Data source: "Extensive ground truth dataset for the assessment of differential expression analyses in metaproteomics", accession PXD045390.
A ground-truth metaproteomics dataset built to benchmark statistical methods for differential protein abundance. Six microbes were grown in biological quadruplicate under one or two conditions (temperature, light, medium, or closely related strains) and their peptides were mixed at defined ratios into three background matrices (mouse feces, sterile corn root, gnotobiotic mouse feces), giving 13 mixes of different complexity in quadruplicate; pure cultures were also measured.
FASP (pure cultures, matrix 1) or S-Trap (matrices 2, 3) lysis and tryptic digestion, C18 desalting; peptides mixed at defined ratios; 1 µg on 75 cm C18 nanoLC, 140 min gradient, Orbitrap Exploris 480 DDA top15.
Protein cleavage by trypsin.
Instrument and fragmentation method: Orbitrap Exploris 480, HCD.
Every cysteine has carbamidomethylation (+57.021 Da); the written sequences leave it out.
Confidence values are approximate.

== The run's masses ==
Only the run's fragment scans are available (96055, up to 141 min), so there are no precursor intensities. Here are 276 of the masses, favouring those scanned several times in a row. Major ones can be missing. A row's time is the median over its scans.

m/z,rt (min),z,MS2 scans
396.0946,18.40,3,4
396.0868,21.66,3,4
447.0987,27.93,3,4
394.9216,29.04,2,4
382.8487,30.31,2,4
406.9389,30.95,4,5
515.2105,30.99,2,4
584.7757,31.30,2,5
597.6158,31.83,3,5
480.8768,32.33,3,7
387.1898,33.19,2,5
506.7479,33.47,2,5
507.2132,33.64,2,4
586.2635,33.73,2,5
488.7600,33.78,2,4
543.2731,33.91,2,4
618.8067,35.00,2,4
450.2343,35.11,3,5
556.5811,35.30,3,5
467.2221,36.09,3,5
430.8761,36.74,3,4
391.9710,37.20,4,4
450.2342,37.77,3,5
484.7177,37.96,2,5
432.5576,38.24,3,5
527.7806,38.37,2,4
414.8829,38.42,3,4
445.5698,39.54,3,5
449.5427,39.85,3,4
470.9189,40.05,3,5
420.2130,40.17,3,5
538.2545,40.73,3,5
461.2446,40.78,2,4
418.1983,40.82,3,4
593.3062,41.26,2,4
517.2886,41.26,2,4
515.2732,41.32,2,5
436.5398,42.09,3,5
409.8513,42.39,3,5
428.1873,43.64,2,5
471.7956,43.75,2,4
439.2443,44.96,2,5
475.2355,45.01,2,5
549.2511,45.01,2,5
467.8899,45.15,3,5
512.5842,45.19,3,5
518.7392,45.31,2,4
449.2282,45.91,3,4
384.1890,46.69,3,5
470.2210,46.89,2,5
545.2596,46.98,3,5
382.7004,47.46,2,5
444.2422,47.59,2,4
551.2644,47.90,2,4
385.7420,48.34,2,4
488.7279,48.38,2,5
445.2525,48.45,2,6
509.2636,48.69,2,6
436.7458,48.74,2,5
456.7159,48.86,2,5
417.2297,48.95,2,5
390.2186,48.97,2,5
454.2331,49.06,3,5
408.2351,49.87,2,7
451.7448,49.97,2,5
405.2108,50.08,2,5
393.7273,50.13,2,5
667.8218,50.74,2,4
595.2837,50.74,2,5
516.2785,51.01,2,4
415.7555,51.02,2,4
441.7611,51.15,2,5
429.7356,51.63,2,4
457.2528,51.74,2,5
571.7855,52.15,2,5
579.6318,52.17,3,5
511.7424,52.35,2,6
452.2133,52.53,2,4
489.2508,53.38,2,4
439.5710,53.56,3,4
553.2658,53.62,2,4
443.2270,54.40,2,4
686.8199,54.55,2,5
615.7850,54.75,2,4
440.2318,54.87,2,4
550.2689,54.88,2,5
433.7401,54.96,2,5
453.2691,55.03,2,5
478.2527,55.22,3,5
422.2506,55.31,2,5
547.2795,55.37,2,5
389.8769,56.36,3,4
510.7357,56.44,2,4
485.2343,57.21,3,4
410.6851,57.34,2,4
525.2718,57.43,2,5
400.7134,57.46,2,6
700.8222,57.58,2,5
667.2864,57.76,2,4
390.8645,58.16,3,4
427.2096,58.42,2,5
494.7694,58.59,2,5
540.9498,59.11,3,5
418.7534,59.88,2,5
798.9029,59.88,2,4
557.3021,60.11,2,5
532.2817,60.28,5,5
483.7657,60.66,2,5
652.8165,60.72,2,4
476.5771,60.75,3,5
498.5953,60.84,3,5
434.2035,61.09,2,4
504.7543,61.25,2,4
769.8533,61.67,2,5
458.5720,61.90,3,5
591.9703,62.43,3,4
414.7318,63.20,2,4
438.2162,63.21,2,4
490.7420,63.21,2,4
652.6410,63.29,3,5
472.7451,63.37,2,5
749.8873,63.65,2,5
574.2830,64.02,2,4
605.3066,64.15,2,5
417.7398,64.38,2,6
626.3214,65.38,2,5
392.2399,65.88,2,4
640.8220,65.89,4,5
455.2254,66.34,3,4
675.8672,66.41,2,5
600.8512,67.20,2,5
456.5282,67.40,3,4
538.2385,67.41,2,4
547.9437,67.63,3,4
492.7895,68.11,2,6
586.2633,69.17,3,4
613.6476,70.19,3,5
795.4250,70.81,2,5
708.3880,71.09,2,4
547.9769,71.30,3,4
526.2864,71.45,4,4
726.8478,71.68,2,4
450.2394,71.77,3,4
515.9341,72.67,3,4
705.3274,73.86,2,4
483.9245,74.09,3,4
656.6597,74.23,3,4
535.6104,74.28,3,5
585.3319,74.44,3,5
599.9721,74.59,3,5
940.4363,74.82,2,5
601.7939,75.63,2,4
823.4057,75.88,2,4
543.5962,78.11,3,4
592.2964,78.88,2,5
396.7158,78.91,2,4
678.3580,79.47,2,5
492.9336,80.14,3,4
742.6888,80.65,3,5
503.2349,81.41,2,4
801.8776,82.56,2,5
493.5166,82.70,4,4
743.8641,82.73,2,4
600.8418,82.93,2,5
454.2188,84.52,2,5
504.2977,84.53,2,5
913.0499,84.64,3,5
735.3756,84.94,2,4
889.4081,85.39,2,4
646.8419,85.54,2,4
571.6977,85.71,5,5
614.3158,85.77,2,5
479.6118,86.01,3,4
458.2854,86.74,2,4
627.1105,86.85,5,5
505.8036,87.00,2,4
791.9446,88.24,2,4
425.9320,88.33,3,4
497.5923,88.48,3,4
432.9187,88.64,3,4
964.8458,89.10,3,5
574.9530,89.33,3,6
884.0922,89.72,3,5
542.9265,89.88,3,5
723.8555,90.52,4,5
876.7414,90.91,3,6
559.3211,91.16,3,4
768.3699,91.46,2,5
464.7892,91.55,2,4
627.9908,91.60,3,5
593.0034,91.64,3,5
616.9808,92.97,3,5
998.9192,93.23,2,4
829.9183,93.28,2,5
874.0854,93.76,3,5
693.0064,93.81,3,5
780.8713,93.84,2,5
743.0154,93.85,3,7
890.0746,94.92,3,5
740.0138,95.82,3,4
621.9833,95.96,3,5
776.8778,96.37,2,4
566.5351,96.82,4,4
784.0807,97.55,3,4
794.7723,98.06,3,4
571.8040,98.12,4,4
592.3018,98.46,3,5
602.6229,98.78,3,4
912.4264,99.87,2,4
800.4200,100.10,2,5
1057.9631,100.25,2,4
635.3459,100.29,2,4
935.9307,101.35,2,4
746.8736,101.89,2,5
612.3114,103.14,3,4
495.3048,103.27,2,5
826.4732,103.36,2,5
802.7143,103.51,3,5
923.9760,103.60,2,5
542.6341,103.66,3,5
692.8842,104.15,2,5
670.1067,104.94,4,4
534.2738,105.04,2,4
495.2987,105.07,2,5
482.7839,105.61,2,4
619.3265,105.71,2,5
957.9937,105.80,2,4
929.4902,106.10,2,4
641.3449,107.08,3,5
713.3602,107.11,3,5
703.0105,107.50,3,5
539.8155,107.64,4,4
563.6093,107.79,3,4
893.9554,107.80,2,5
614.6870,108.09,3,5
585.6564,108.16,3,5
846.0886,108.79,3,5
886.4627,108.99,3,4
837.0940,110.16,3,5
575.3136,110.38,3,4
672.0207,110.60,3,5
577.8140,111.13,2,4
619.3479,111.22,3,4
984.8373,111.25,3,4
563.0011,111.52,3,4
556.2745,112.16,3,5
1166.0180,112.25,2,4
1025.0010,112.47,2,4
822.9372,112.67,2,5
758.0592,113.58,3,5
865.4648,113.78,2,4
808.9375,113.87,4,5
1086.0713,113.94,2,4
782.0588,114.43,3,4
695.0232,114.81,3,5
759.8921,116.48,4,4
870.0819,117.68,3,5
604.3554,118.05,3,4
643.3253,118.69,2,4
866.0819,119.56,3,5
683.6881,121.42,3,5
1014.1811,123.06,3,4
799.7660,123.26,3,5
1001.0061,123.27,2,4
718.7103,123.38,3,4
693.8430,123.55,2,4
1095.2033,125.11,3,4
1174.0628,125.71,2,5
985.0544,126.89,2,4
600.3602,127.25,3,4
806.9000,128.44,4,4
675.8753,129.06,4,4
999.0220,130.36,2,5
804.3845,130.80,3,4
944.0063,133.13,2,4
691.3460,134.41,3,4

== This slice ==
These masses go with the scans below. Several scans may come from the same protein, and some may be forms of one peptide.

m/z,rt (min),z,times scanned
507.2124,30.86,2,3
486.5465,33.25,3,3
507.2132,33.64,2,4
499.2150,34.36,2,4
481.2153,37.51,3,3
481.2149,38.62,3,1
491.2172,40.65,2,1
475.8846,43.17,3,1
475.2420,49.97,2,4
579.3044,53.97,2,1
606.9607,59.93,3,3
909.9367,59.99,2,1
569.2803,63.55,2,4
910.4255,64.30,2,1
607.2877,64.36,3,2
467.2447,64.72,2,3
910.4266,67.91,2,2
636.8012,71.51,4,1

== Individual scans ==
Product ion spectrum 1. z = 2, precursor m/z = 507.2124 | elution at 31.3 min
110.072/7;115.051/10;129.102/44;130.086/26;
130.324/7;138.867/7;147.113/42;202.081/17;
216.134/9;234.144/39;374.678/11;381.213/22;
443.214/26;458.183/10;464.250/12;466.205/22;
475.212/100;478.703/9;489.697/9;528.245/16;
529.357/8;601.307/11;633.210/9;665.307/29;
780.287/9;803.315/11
Plausible peptides:
1. GGSM[Oxidation]HM[Oxidation]FSK: 99%
Protein: Pyruvate dehydrogenase E1 component subunit alpha (pdhA, Q1MH34, Rhizobium johnstonii)
Fragment matches:
- precursor-CH4SO^2+, 475.212
- y1-H2O, 129.102
- y1, 147.113
- y2, 234.144
- y5, 665.307
- y1-NH3, 130.086
- y3, 381.213
- b3, 202.081
- y4, 528.245
- y4-CH4SO, 464.250
- b8-CH4SO, 803.315
- y5-CH4SO, 601.307
- b2, 115.051
- y2-H2O, 216.134
- b6, 633.210
- b7, 780.287
- y8^2+, 478.703
- immonium H, 110.072

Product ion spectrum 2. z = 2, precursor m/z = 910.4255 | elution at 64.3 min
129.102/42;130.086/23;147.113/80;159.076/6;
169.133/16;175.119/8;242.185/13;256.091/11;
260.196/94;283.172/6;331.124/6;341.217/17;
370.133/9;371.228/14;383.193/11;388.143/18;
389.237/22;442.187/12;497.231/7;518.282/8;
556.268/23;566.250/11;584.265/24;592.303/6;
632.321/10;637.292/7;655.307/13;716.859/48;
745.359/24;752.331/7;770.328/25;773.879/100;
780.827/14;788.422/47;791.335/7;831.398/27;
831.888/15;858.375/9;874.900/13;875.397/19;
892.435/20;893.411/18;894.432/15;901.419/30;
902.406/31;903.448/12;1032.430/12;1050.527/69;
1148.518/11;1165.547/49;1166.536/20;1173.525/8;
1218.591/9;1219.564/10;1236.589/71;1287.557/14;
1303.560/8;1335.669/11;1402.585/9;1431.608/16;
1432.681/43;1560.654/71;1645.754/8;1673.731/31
Plausible peptides:
1. ASNGGPVADFDRDEELK: 90%
Protein: Pyruvate dehydrogenase E1 component subunit alpha (pdhA, Q1MH34, Rhizobium johnstonii) (or a close relative)
Fragment matches:
- y2, 260.196
- y1, 147.113
- b15, 1560.654
- y1-H2O, 129.102
- b16, 1673.731
- precursor-H2O^2+, 901.419
- y15^2+, 831.398
- y1-NH3, 130.086
- y3, 389.237
- y9, 1166.536
- y16^2+ isotope, 875.397
- b14, 1431.608
- b15^2+, 780.827
- y3-H2O, 371.228
- y16^2+, 874.900
- y2-H2O, 242.185
- b7-NH3, 566.250
- b3-NH3, 256.091
- y9-H2O, 1148.518
- PVAD internal, 383.193
- y10-H2O, 1219.564
- b5-NH3, 370.133
- y4, 518.282
- b9-NH3, 752.331
- b8-NH3, 637.292
- b2, 159.076

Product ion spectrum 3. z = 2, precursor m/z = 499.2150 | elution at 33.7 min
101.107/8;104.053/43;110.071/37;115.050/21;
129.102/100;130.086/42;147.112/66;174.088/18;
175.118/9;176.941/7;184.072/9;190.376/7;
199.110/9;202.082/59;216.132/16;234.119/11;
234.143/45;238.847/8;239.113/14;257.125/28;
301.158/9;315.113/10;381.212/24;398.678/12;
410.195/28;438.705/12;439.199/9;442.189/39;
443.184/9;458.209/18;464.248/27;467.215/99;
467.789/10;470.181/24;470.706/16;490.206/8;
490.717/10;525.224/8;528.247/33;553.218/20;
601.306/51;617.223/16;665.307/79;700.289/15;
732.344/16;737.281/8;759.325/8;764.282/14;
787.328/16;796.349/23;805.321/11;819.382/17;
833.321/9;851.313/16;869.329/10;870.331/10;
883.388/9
Against scan 1, the neutral mass is about 15.99 Da lighter. Shared peaks include scan 1's b2, b3, y1, y2, y3, y4 and y5. Shifted by that mass, divided by the ion's charge: scan 1's b6 to 617.223, b7 to 764.282, y8^2+ to 470.706.
Plausible peptides:
1. GGSMHM[Oxidation]FSK: 99%
Protein: Pyruvate dehydrogenase E1 component subunit alpha (pdhA, Q1MH34, Rhizobium johnstonii)
Fragment matches:
- y1-H2O, 129.102
- precursor-CH4SO^2+, 467.215
- y5, 665.307
- y1, 147.112
- b3, 202.082
- y5-CH4SO, 601.306
- y2, 234.143
- immonium M, 104.053
- y1-NH3, 130.086
- y7^2+, 442.189
- immonium H, 110.071
- y4, 528.247
- y7-CH4SO^2+, 410.195
- y4-CH4SO, 464.248
- b5, 470.181
- y3, 381.212
- y6, 796.349
- b2, 115.050
- b6-CH4SO, 553.218
- a3, 174.088
- y7-CH4SO, 819.382
- y8^2+, 470.706
- y6-CH4SO, 732.344
- y2-H2O, 216.132
- b6, 617.223
- b8, 851.313
- b7-CH4SO, 700.289
- b7, 764.282
- y8-CH4SO^2+, 438.705
- y6^2+, 398.678
- b4-H2O, 315.113
- b3-H2O, 184.072
- y7, 883.388
- precursor-H2O^2+, 490.206
- immonium K, 101.107

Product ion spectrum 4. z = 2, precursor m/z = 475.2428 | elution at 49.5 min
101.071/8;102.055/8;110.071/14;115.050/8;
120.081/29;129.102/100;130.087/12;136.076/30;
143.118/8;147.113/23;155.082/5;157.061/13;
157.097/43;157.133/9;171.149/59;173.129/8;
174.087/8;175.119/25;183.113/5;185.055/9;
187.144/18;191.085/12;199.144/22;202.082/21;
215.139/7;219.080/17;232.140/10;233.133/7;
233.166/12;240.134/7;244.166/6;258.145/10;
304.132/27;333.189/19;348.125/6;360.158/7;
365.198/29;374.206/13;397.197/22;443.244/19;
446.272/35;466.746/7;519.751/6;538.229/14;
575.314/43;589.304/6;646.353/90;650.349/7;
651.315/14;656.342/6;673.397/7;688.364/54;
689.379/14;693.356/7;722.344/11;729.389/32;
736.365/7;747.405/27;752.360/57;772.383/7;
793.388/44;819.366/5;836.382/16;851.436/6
Plausible peptides:
1. GVM[Oxidation]AELTGR: 99%
Protein: Pyruvate dehydrogenase E1 component subunit alpha (pdhA, Q1MH34, Rhizobium johnstonii)
Fragment matches:
- a2, 129.102
- y6, 646.353
- y7, 793.388
- b2, 157.097
- y5, 575.314
- y4, 446.272
- y7-CH4SO, 729.389
- y7-CH4SO^2+, 365.198
- b3, 304.132
- y1, 175.119
- y7^2+, 397.197
- precursor-CH4SO^2+, 443.244
- y3, 333.189
- y2, 232.140
- immonium E, 102.055
- b3-CH4SO, 240.134
- M[Oxidation]AE internal, 348.125

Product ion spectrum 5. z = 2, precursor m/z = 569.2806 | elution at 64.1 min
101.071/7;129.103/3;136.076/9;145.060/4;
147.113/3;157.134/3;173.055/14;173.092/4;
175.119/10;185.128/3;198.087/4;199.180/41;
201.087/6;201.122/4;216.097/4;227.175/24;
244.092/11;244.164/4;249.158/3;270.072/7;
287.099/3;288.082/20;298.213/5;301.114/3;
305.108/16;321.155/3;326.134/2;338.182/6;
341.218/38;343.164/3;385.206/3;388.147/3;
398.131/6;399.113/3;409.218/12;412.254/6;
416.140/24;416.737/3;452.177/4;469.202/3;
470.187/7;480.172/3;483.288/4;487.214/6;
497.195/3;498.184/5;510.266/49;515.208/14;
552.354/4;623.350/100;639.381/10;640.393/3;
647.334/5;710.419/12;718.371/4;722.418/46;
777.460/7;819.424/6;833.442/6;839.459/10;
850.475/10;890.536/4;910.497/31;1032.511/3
Plausible peptides:
1. DGDQVITAYR: 99%
Protein: Pyruvate dehydrogenase E1 component subunit alpha (pdhA, Q1MH34, Rhizobium johnstonii)
Fragment matches:
- y5, 623.350
- y4, 510.266
- y6, 722.418
- b4, 416.140
- b3, 288.082
- b2, 173.055
- b5, 515.208
- y3, 409.218
- DQ internal, 244.092
- y1, 175.119
- y7, 850.475
- immonium Y, 136.076
- b3-H2O, 270.072
- immonium Q, 101.071
- y7-NH3, 833.442
- a5, 487.214
- b4-H2O, 398.131
- y2, 338.182
- b5-NH3, 498.184
- a2, 145.060
- DQ-CO internal, 216.097
- TA internal, 173.092
- GDQ internal, 301.114
- b5-H2O, 497.195
- b4-NH3, 399.113
- y7-H2O^2+, 416.737
- y2-NH3, 321.155
- a4, 388.147
Looks chimeric with: LLAEAGVAAPPK [z=2] - y1 147.113, b2 227.175, y2 244.164, b3 298.213, y3 341.218, y4 412.254, y5 483.288, y7 639.381, y8 710.419, y9 839.459, y10 910.497

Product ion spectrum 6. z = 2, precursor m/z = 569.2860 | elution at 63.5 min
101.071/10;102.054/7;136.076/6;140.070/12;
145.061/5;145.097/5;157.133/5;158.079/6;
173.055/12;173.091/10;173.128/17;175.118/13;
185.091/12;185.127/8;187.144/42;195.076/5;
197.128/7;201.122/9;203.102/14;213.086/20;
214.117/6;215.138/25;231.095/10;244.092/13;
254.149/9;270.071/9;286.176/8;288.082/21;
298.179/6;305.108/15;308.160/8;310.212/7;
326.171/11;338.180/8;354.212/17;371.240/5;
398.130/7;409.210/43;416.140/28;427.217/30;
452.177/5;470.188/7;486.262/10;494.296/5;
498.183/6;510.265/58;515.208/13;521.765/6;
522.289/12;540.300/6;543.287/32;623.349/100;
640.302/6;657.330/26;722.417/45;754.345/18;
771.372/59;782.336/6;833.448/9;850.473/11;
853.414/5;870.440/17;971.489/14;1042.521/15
Same precursor as scan 5. Recurring here: that scan's b4, b5, y1, y2, y4, y5, y6 and y7.
Plausible peptides:
1. DGDQVITAYR: 90%
Protein: Pyruvate dehydrogenase E1 component subunit alpha (pdhA, Q1MH34, Rhizobium johnstonii)
Fragment matches:
- y5, 623.349
- y4, 510.265
- y6, 722.417
- b4, 416.140
- b3, 288.082
- b5, 515.208
- y1, 175.118
- b2, 173.055
- y7, 850.473
- immonium Q, 101.071
- y7-NH3, 833.448
- b3-H2O, 270.071
- ITA internal, 286.176
- y2, 338.180
- b4-H2O, 398.130
- b5-NH3, 498.183
- immonium Y, 136.076
- a2, 145.061

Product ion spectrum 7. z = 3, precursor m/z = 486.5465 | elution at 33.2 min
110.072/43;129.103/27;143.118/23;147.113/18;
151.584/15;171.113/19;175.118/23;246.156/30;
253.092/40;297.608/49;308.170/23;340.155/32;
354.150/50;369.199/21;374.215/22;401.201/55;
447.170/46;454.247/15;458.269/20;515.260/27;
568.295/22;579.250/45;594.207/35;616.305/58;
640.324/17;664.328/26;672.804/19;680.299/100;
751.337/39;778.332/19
Plausible peptides:
1. DHGHM[Oxidation]LATGM[Oxidation]EAR: 99%
Protein: Pyruvate dehydrogenase E1 component subunit alpha (pdhA, Q1MH34, Rhizobium johnstonii)
Fragment matches:
- y6, 680.299
- y6-CH4SO, 616.305
- b6^2+, 354.150
- b5^2+, 297.608
- b4, 447.170
- y5, 579.250
- immonium H, 110.072
- b2, 253.092
- y7, 751.337
- b5, 594.207
- y2, 246.156
- y1, 175.118
- b7, 778.332

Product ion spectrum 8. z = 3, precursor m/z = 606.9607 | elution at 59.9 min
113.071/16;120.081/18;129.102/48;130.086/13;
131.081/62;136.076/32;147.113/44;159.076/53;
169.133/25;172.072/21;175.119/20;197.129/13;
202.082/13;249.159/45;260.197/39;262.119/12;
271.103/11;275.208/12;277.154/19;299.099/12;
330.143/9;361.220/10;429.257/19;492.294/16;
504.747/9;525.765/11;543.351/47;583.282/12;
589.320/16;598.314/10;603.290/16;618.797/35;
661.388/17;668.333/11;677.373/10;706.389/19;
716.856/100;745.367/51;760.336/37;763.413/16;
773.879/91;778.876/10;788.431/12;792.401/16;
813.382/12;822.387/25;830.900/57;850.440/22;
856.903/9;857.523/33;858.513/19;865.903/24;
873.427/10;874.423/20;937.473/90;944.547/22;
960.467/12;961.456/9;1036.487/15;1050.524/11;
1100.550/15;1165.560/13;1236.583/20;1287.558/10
Plausible peptides:
1. ASNGGPVADFDRNEELK: 99%
Protein: Pyruvate dehydrogenase E1 component subunit alpha (pdhA, Q1MH34, Rhizobium johnstonii)
Fragment matches:
- y12^2+, 716.856
- y14^2+, 773.879
- a2, 131.081
- y15^2+, 830.900
- b2, 159.076
- y13^2+, 745.367
- y1-H2O, 129.102
- y1, 147.113
- y2, 260.197
- y10^2+, 618.797
- y15-NH3^2+, 822.387
- PV-CO internal, 169.133
- y16-NH3^2+, 865.903
- NG internal, 172.072
- y16^2+, 874.423
- y10, 1236.583
- immonium F, 120.081
- y9, 1165.560
- y1-NH3, 130.086
- PV internal, 197.129
- SN internal, 202.082
- y6, 788.431
- b7, 583.282
- y11^2+, 668.333
- y8, 1050.524
- y8^2+, 525.765
- b4, 330.143
Looks chimeric with: IYSSGPGLYTR [z=2] - y1 175.119, b2 277.154, y6 706.389, y7 763.413, y8 850.440, y9 937.473

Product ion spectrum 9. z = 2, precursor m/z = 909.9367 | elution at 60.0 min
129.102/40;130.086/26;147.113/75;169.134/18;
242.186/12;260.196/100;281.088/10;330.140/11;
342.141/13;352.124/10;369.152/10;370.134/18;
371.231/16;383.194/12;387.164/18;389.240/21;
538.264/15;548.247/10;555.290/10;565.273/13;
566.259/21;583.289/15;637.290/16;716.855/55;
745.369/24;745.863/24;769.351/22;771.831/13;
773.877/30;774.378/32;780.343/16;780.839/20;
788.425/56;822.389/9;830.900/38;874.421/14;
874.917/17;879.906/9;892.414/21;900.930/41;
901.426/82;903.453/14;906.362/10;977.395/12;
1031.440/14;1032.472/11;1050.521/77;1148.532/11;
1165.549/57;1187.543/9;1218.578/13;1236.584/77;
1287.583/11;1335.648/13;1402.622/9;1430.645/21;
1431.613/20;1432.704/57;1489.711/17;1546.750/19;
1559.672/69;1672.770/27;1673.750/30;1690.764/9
The same neutral mass as scan 8, in a different charge state and at about the same time. The peaks in common include scan 8's y8, y9, y10, y12^2+, y13^2+, y14^2+, y15^2+ and y16^2+.
Plausible peptides:
1. ASNGGPVADFDRNEELK: 99%
Protein: Pyruvate dehydrogenase E1 component subunit alpha (pdhA, Q1MH34, Rhizobium johnstonii)
Fragment matches:
- y2, 260.196
- precursor-NH3^2+, 901.426
- y8, 1050.521
- y10, 1236.584
- y1, 147.113
- b15, 1559.672
- y9, 1165.549
- y12, 1432.704
- y6, 788.425
- y12^2+, 716.855
- precursor-H2O^2+, 900.930
- y1-H2O, 129.102
- y15^2+, 830.900
- y14^2+ isotope, 774.378
- y14^2+, 773.877
- b16, 1672.770
- y1-NH3, 130.086
- y13^2+, 745.369
- b9, 769.351
- y3, 389.240
- b7-NH3, 566.259
- b14, 1430.645
- b15^2+ isotope, 780.839
- y14, 1546.750
- b5, 387.164
- b5-NH3, 370.134
- y13, 1489.711
- y16^2+ isotope, 874.917
- y3-H2O, 371.231
- b15^2+, 780.343
- b8-NH3, 637.290
- b7, 583.289
- y16^2+, 874.421
- y7, 903.453
- b11, 1031.440
- y11, 1335.648
- y10-H2O, 1218.578
- b15-NH3^2+, 771.831
- b7-H2O, 565.273
- PVAD internal, 383.194
- y2-H2O, 242.186
- b4, 330.140
- y9-NH3, 1148.532
- b5-H2O, 369.152
- a7, 555.290
- y15-NH3^2+, 822.389
- b12, 1187.543

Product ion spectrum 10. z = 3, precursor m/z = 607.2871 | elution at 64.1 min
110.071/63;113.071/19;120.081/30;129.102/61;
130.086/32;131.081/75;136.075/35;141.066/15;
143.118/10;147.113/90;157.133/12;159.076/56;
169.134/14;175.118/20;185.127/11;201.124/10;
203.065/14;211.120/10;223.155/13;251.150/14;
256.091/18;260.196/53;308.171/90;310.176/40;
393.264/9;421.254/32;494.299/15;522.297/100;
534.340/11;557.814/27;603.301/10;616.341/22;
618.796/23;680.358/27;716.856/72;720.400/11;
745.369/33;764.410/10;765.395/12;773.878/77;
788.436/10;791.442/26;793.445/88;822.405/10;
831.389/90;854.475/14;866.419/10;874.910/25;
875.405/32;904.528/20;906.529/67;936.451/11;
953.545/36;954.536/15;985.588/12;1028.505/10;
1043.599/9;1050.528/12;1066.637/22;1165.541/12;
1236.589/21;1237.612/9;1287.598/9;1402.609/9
Against scan 8, the neutral mass is about 0.98 Da heavier. The peaks in common include scan 8's y6, y8, y9, y10, y10^2+, y12^2+, y13^2+ and y14^2+. Moved by the same mass, divided by the ion's charge: that scan's y15^2+ to 831.389, y16^2+ to 874.910.
Plausible peptides:
1. ASN[Deamidated]GGPVADFDRNEELK: 99%
Protein: Pyruvate dehydrogenase E1 component subunit alpha (pdhA, Q1MH34, Rhizobium johnstonii)
Fragment matches:
- y1, 147.113
- y15^2+, 831.389
- y14^2+, 773.878
- a2, 131.081
- y12^2+, 716.856
- y1-H2O, 129.102
- b2, 159.076
- y2, 260.196
- y13^2+, 745.369
- y1-NH3, 130.086
- y16^2+ isotope, 875.405
- immonium F, 120.081
- y16^2+, 874.910
- y10^2+, 618.796
- y10, 1236.589
- b3-H2O, 256.091
- b2-H2O, 141.066
- y8, 1050.528
- y9, 1165.541
- y6, 788.436

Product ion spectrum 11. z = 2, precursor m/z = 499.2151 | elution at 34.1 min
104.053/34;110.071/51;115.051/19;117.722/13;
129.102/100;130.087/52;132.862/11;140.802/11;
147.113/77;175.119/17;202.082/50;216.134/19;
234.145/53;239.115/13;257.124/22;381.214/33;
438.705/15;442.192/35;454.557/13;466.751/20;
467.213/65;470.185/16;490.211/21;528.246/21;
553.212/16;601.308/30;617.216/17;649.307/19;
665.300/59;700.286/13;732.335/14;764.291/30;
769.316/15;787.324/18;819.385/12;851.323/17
Same precursor as scan 3 and at about the same time. The peaks in common include that scan's b7, b8, y1, y2, y3, y4, y5 and y7^2+.
Plausible peptides:
1. GGSMHM[Oxidation]FSK: 90%
2. GGSM[Oxidation]HMFSK: 5%
Protein: Pyruvate dehydrogenase E1 component subunit alpha (pdhA, Q1MH34, Rhizobium johnstonii)
Fragment matches, taking the likeliest candidate:
- y1-H2O, 129.102
- y1, 147.113
- precursor-CH4SO^2+, 467.213
- y5, 665.300
- y2, 234.145
- y1-NH3, 130.087
- immonium H, 110.071
- b3, 202.082
- y7^2+, 442.192
- immonium M, 104.053
- y3, 381.214
- y5-CH4SO, 601.308
- b7, 764.291
- y4, 528.246
- precursor-H2O^2+, 490.211
- b2, 115.051
- y2-H2O, 216.134
- b8, 851.323
- b6, 617.216
- b5, 470.185
- b7-CH4SO, 700.286
- y7-CH4SO, 819.385

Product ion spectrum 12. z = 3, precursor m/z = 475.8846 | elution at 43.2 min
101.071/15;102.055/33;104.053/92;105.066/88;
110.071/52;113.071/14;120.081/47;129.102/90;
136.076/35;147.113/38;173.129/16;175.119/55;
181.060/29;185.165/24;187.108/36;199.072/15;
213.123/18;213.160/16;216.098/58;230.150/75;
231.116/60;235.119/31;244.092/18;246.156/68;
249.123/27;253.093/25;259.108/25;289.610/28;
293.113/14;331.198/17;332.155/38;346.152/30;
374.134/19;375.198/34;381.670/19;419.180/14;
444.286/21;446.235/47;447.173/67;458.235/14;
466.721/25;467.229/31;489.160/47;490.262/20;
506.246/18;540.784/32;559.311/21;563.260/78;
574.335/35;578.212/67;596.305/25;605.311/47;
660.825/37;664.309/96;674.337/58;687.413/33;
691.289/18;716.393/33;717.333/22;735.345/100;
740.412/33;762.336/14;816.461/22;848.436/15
Against scan 7, the neutral mass is about 31.99 Da lighter. The peaks in common include that scan's b2, b4, y1 and y2.
Plausible peptides:
1. DHGHMLATGMEAR: 99%
Protein: Pyruvate dehydrogenase E1 component subunit alpha (pdhA, Q1MH34, Rhizobium johnstonii)
Fragment matches:
- y7, 735.345
- y6, 664.309
- immonium M, 104.053
- y5, 563.260
- y2, 246.156
- b5, 578.212
- b4, 447.173
- y1, 175.119
- immonium H, 110.071
- y3, 375.198
- immonium E, 102.055
- b6^2+, 346.152
- b5^2+, 289.610
- b2, 253.093
- y7-H2O, 717.333
- b7^2+, 381.670
- y8, 848.436
- a4, 419.180
- b7, 762.336

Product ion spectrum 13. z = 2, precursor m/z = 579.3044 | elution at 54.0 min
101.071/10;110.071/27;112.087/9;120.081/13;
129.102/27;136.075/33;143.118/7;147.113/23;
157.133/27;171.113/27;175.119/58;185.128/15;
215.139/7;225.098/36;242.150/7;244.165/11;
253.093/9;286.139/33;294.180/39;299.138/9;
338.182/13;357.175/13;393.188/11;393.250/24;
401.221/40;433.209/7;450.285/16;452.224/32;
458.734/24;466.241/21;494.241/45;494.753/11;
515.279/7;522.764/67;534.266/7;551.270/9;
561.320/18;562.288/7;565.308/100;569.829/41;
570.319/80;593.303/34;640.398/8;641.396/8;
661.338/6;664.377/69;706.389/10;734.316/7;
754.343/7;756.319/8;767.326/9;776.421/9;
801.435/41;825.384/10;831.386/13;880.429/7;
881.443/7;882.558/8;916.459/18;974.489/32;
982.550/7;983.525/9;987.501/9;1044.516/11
Plausible peptides: unknown

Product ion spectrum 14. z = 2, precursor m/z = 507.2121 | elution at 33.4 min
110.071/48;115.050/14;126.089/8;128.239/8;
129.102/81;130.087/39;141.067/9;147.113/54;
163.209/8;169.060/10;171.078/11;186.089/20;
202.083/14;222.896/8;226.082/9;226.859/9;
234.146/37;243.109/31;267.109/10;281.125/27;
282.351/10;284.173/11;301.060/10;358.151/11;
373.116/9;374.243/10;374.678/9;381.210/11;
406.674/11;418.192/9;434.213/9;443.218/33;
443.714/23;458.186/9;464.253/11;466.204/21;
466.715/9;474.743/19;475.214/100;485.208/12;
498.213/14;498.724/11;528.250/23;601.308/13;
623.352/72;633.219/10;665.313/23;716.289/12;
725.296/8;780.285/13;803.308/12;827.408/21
Same precursor as scan 1, but 2 min later. The peaks in common include that scan's b3, b6, b7, y1, y2, y3, y4 and y5.
Plausible peptides:
1. GGSM[Oxidation]HM[Oxidation]FSK: 99%
Protein: Pyruvate dehydrogenase E1 component subunit alpha (pdhA, Q1MH34, Rhizobium johnstonii)
Fragment matches:
- precursor-CH4SO^2+, 475.214
- y1-H2O, 129.102
- y1, 147.113
- immonium H, 110.071
- y1-NH3, 130.087
- y2, 234.146
- y5, 665.313
- y4, 528.250
- b3, 202.083
- precursor-H2O^2+, 498.213
- b2, 115.050
- y5-CH4SO, 601.308
- b7, 780.285
- b7-CH4SO, 716.289
- y3, 381.210
- y6^2+, 406.674
- y4-CH4SO, 464.253
- b6, 633.219
- y6-CH4SO^2+, 374.678

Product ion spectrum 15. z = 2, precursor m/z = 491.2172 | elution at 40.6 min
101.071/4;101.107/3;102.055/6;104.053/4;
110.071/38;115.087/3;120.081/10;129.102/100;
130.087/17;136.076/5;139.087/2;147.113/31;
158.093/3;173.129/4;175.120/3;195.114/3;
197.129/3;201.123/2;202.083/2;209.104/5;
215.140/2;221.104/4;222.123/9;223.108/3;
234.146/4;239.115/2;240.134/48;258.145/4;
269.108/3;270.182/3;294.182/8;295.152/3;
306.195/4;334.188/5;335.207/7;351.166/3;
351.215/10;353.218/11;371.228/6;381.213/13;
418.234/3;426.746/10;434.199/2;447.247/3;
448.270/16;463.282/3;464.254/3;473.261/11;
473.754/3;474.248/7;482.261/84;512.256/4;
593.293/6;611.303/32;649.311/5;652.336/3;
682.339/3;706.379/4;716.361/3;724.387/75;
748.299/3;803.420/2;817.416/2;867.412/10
Compared with scan 3, this peptide measures about 16.00 Da lighter. The peaks in common include that scan's b3, y1, y2 and y3. Moved by the same mass, divided by the ion's charge: scan 3's b7 to 748.299, y4 to 512.256, y5 to 649.311, y7^2+ to 434.199.
Plausible peptides:
1. GGSMHMFSK: 99%
Protein: Pyruvate dehydrogenase E1 component subunit alpha (pdhA, Q1MH34, Rhizobium johnstonii)
Fragment matches:
- y1-H2O, 129.102
- immonium H, 110.071
- y1, 147.113
- y1-NH3, 130.087
- y3, 381.213
- immonium F, 120.081
- y5, 649.311
- y4, 512.256
- y2, 234.146
- immonium M, 104.053
- immonium K, 101.107
- b7, 748.299
- b3, 202.083
- y7^2+, 434.199

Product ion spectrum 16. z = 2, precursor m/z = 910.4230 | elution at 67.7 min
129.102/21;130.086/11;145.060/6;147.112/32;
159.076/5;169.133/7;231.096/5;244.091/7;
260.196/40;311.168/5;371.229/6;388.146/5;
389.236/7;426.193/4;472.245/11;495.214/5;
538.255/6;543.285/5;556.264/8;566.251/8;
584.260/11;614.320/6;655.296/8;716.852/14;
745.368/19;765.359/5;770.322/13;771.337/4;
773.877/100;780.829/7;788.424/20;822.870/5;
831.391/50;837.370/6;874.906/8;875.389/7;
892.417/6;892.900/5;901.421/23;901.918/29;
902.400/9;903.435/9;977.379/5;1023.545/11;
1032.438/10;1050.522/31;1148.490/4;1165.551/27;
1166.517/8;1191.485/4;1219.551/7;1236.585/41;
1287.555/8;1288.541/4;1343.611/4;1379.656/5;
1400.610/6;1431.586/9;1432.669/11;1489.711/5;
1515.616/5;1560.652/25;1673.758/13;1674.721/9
Same precursor as scan 2, but 3 min later. Recurring here: that scan's b2, b15, b15^2+, y1, y2, y3, y15^2+ and y16^2+.
Plausible peptides:
1. ASNGGPVADFDRDEELK: 90%
Protein: Pyruvate dehydrogenase E1 component subunit alpha (pdhA, Q1MH34, Rhizobium johnstonii) (or a close relative)
Fragment matches:
- y15^2+, 831.391
- y2, 260.196
- y1, 147.112
- precursor-NH3^2+, 901.918
- b15, 1560.652
- precursor-H2O^2+, 901.421
- y1-H2O, 129.102
- y1-NH3, 130.086
- b7-NH3, 566.251
- y16^2+, 874.906
- y3, 389.236
- b15^2+, 780.829
- y10-H2O, 1219.551
- y3-H2O, 371.229
- b16^2+, 837.370
- GGPV internal, 311.168
- b2, 159.076
- y14-H2O^2+, 765.359
- y15-NH3^2+, 822.870

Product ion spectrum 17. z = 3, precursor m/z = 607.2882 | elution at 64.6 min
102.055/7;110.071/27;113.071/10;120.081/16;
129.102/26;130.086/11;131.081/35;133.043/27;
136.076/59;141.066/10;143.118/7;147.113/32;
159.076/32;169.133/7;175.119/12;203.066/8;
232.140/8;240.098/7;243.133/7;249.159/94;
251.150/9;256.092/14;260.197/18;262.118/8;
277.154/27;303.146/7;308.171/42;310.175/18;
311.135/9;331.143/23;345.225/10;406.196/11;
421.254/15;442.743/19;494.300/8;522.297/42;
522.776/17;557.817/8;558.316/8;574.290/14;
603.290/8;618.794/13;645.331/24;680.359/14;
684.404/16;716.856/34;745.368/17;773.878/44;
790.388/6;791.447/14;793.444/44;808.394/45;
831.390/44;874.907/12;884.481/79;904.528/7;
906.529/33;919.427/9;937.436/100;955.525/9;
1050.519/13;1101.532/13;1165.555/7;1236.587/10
Same precursor as scan 10 and at about the same time. The peaks in common include scan 10's y9, y10, y10^2+, y12^2+, y13^2+, y14^2+, y15^2+ and y16^2+.
Plausible peptides:
1. ASN[Deamidated]GGPVADFDRNEELK: 99%
Protein: Pyruvate dehydrogenase E1 component subunit alpha (pdhA, Q1MH34, Rhizobium johnstonii)
Fragment matches:
- y14^2+, 773.878
- y15^2+, 831.390
- a2, 131.081
- y12^2+, 716.856
- y1, 147.113
- b2, 159.076
- y1-H2O, 129.102
- y2, 260.197
- y13^2+, 745.368
- immonium F, 120.081
- b3-H2O, 256.092
- y10^2+, 618.794
- y8, 1050.519
- y16^2+, 874.907
- y1-NH3, 130.086
- y10, 1236.587
- b2-H2O, 141.066
- immonium E, 102.055
- y9, 1165.555

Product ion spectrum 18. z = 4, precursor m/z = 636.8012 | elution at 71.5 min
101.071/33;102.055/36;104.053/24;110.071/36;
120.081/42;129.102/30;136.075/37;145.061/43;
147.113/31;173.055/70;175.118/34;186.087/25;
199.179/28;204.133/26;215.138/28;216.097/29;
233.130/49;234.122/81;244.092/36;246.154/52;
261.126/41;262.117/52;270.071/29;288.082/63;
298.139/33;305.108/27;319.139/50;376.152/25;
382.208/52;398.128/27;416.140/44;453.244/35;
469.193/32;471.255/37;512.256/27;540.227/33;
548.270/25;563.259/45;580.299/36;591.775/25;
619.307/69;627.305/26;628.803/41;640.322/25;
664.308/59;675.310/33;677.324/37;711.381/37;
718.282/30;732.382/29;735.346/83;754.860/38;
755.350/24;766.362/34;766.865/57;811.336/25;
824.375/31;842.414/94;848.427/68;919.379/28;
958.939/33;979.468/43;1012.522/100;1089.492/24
Compared with scan 12, this peptide measures about 1118.54 Da heavier. Recurring here: scan 12's y1, y2, y5, y6, y7 and y8.
Plausible peptides:
1. DGDQVITAYRDHGHMLATGMEAR: 99%
Protein: Pyruvate dehydrogenase E1 component subunit alpha (pdhA, Q1MH34, Rhizobium johnstonii)
Fragment matches:
- y7, 735.346
- b2, 173.055
- y8, 848.427
- b3, 288.082
- y6, 664.308
- y2, 246.154
- y5, 563.259
- b4, 416.140
- a2, 145.061
- y9, 979.468
- immonium Y, 136.075
- y18^3+, 677.324
- immonium H, 110.071
- immonium E, 102.055
- y1, 175.118
- immonium Q, 101.071
- y17^2+, 958.939
- b3-H2O, 270.071
- b4-H2O, 398.128
- immonium M, 104.053
Looks chimeric with: NFGIMAHIDAGK [z=2] - y1 147.113, y2 204.133, b2 262.117, b3 319.139, y7 711.381, y8 842.414, y10 1012.522

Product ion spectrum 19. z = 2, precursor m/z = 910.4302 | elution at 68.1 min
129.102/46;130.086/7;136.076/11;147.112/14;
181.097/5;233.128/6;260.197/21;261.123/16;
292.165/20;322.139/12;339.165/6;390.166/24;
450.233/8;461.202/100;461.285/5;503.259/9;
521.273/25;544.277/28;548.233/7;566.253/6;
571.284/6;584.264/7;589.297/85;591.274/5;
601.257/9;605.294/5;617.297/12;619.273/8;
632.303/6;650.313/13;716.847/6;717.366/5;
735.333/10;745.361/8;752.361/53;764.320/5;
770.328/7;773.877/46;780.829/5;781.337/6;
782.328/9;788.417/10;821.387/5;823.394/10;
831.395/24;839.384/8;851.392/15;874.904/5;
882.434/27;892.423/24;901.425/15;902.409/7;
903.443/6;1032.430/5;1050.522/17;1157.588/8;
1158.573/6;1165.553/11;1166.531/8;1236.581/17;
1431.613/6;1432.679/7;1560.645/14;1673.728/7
Same neutral mass as scan 17, at another charge, but 4 min later. Shared peaks include that scan's y8, y9, y10, y12^2+, y13^2+, y14^2+, y15^2+ and y16^2+.
Plausible peptides:
1. ASN[Deamidated]GGPVADFDRNEELK: 99%
Protein: Pyruvate dehydrogenase E1 component subunit alpha (pdhA, Q1MH34, Rhizobium johnstonii)
Fragment matches:
- y14^2+, 773.877
- y1-H2O, 129.102
- y15^2+, 831.395
- y2, 260.197
- y8, 1050.522
- y10, 1236.581
- precursor-H2O^2+, 901.425
- y1, 147.112
- b15, 1560.645
- y9, 1165.553
- y6, 788.417
- y13^2+, 745.361
- b16, 1673.728
- b9, 770.328
- y1-NH3, 130.086
- b7, 584.264
- y12, 1432.679
- b7-H2O, 566.253
- y12^2+, 716.847
- b14, 1431.613
- b15^2+ isotope, 781.337
- y7, 903.443
- y16^2+, 874.904
- b15^2+, 780.829
- b11, 1032.430

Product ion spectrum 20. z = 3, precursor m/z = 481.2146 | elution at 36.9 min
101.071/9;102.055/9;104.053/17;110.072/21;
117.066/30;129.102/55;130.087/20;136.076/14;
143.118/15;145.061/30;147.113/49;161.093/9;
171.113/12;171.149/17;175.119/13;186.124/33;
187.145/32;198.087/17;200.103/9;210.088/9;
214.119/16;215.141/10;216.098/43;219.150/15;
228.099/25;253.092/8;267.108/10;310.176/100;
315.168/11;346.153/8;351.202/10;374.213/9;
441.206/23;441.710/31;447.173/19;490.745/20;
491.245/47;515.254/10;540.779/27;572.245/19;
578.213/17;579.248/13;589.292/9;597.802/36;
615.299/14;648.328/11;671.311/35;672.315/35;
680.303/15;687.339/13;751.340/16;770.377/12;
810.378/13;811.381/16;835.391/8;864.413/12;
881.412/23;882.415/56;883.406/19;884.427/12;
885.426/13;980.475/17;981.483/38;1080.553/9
Relative to scan 7, this peptide measures about 16.00 Da lighter. Recurring here: scan 7's b2, b4, y1, y5, y6 and y7. Shifted by that mass, divided by the ion's charge: scan 7's b5 to 578.213, b6^2+ to 346.153.
Plausible peptides:
1. DHGHMLATGM[Oxidation]EAR: 90%
Protein: Pyruvate dehydrogenase E1 component subunit alpha (pdhA, Q1MH34, Rhizobium johnstonii)
Fragment matches:
- immonium H, 110.072
- b4, 447.173
- b5, 578.213
- immonium M, 104.053
- y7, 751.340
- y6, 680.303
- y7-CH4SO, 687.339
- y1, 175.119
- y5, 579.248
- y8, 864.413
- y5-CH4SO, 515.254
- immonium E, 102.055
- b6^2+, 346.153
- b2, 253.092

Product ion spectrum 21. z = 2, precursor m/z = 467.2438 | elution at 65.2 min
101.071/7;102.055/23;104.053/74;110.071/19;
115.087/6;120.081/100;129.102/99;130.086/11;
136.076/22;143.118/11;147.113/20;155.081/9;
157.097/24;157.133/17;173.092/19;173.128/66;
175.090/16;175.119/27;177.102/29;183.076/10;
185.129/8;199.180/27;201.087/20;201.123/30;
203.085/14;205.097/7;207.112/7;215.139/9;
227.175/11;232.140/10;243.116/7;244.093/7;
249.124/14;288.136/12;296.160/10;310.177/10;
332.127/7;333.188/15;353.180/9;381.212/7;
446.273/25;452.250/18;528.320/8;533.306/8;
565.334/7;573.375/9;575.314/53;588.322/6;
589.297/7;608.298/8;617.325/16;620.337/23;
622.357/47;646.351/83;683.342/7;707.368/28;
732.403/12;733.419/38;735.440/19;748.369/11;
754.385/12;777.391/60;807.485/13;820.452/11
Against scan 4, this peptide measures about 16.00 Da lighter. Shared peaks include that scan's b2, y1, y2, y3, y4, y5 and y6. Shifted by that mass: scan 4's b3 to 288.136, y7 to 777.391.
Plausible peptides:
1. GVMAELTGR: 99%
Protein: Pyruvate dehydrogenase E1 component subunit alpha (pdhA, Q1MH34, Rhizobium johnstonii)
Fragment matches:
- a2, 129.102
- y6, 646.351
- immonium M, 104.053
- y7, 777.391
- y5, 575.314
- y1, 175.119
- y4, 446.273
- b2, 157.097
- immonium E, 102.055
- y3, 333.188
- b3, 288.136
- y2, 232.140
- MAE internal, 332.127

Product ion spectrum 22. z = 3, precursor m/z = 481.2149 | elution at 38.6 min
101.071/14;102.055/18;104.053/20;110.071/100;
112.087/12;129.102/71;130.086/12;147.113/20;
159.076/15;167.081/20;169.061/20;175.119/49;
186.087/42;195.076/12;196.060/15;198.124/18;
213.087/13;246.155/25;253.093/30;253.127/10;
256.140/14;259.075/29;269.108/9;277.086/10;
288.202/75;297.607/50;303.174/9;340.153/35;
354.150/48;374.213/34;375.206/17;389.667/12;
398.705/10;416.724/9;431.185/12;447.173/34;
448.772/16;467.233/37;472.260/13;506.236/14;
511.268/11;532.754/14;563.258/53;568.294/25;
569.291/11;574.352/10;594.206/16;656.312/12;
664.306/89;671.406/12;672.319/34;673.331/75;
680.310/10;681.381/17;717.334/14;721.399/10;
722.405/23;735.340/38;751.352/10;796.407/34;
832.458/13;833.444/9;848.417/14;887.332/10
Same precursor as scan 20, but 2 min later. A modification may sit on another residue here, which would move the fragments between the two sites. Recurring here: that scan's b2, b4 and y1.
Plausible peptides:
1. DHGHM[Oxidation]LATGMEAR: 99%
Protein: Pyruvate dehydrogenase E1 component subunit alpha (pdhA, Q1MH34, Rhizobium johnstonii)
Fragment matches:
- immonium H, 110.071
- y6, 664.306
- y5, 563.258
- b5^2+, 297.607
- y1, 175.119
- b6^2+, 354.150
- y7, 735.340
- b4, 447.173
- b2, 253.093
- y2, 246.155
- immonium M, 104.053
- immonium E, 102.055
- b5, 594.206
- y7-H2O, 717.334
- y8, 848.417
- y4, 506.236
- b7^2+, 389.667
- immonium R-NH3, 112.087
- b8-H2O^2+, 431.185
Looks chimeric with: EM[Oxidation]VMHDLGHAQR [z=3] - b2 277.086, y2 303.174, y3 374.213, y4 511.268, y5 568.294, y6 681.381, y7 796.407

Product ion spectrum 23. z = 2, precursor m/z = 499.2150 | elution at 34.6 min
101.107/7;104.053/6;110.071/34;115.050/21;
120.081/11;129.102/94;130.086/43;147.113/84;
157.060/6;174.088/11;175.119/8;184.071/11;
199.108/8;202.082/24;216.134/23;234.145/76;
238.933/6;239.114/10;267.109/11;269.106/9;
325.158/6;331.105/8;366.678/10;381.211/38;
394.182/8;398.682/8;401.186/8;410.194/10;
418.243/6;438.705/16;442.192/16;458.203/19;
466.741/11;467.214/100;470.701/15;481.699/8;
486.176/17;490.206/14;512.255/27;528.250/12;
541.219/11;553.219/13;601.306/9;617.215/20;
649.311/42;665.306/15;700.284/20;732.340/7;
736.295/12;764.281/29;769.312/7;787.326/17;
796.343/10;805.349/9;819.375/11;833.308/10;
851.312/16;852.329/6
The same precursor as scan 3. A modification may sit on another residue here, which would move the fragments between the two sites. Recurring here: that scan's b8, y1, y2, y3, y6, y6^2+, y7^2+ and y8^2+.
Plausible peptides:
1. GGSM[Oxidation]HMFSK: 99%
Protein: Pyruvate dehydrogenase E1 component subunit alpha (pdhA, Q1MH34, Rhizobium johnstonii)
Fragment matches:
- precursor-CH4SO^2+, 467.214
- y1-H2O, 129.102
- y1, 147.113
- y2, 234.145
- y1-NH3, 130.086
- y5, 649.311
- y3, 381.211
- immonium H, 110.071
- b7, 764.281
- y4, 512.255
- b3, 202.082
- y2-H2O, 216.134
- b2, 115.050
- b6, 617.215
- b7-CH4SO, 700.284
- b5, 486.176
- b8, 851.312
- y7^2+, 442.192
- y8-CH4SO^2+, 438.705
- y8^2+, 470.701
- precursor-H2O^2+, 490.206
- b6-CH4SO, 553.219
- a3, 174.088
- b3-H2O, 184.071
- y7-CH4SO, 819.375
- immonium F, 120.081
- y6-CH4SO^2+, 366.678
- b8-H2O, 833.308
- y6, 796.343
- y7-CH4SO^2+, 410.194
- HM internal, 269.106
- b4-H2O, 331.105
- y6^2+, 398.682
- immonium K, 101.107
- immonium M, 104.053
- y5^2+, 325.158

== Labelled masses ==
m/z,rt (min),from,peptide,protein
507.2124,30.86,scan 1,GGSM[Oxidation]HM[Oxidation]FSK,pdhA
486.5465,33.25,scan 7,DHGHM[Oxidation]LATGM[Oxidation]EAR,pdhA
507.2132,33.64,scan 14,GGSM[Oxidation]HM[Oxidation]FSK,pdhA
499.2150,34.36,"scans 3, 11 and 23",GGSMHM[Oxidation]FSK,pdhA
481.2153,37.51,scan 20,DHGHMLATGM[Oxidation]EAR,pdhA
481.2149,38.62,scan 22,DHGHM[Oxidation]LATGMEAR,pdhA
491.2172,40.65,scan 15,GGSMHMFSK,pdhA
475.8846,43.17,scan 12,DHGHMLATGMEAR,pdhA
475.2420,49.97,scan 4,GVM[Oxidation]AELTGR,pdhA
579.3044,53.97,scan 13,unknown,-
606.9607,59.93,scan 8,ASNGGPVADFDRNEELK,pdhA
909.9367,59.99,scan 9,ASNGGPVADFDRNEELK,pdhA
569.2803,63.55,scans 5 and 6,DGDQVITAYR,pdhA
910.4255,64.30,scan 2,ASNGGPVADFDRDEELK,pdhA (or a close relative)
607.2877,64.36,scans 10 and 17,ASN[Deamidated]GGPVADFDRNEELK,pdhA
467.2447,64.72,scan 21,GVMAELTGR,pdhA
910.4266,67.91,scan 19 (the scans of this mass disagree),ASN[Deamidated]GGPVADFDRNEELK,pdhA
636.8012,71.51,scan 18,DGDQVITAYRDHGHMLATGMEAR,pdhA

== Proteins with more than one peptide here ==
- Scans 1, 2, 3, 4, 5, 6, 7, 8, 9, 10, 11, 12, 14, 15, 16, 17, 18, 19, 20, 21, 22 and 23: 7 peptides of Pyruvate dehydrogenase E1 component subunit alpha (pdhA, Q1MH34, Rhizobium johnstonii). These scans cover residues 22-38, 85-116 and 125-133 of its 348 residues. 1 of the peptides could also come from a close relative.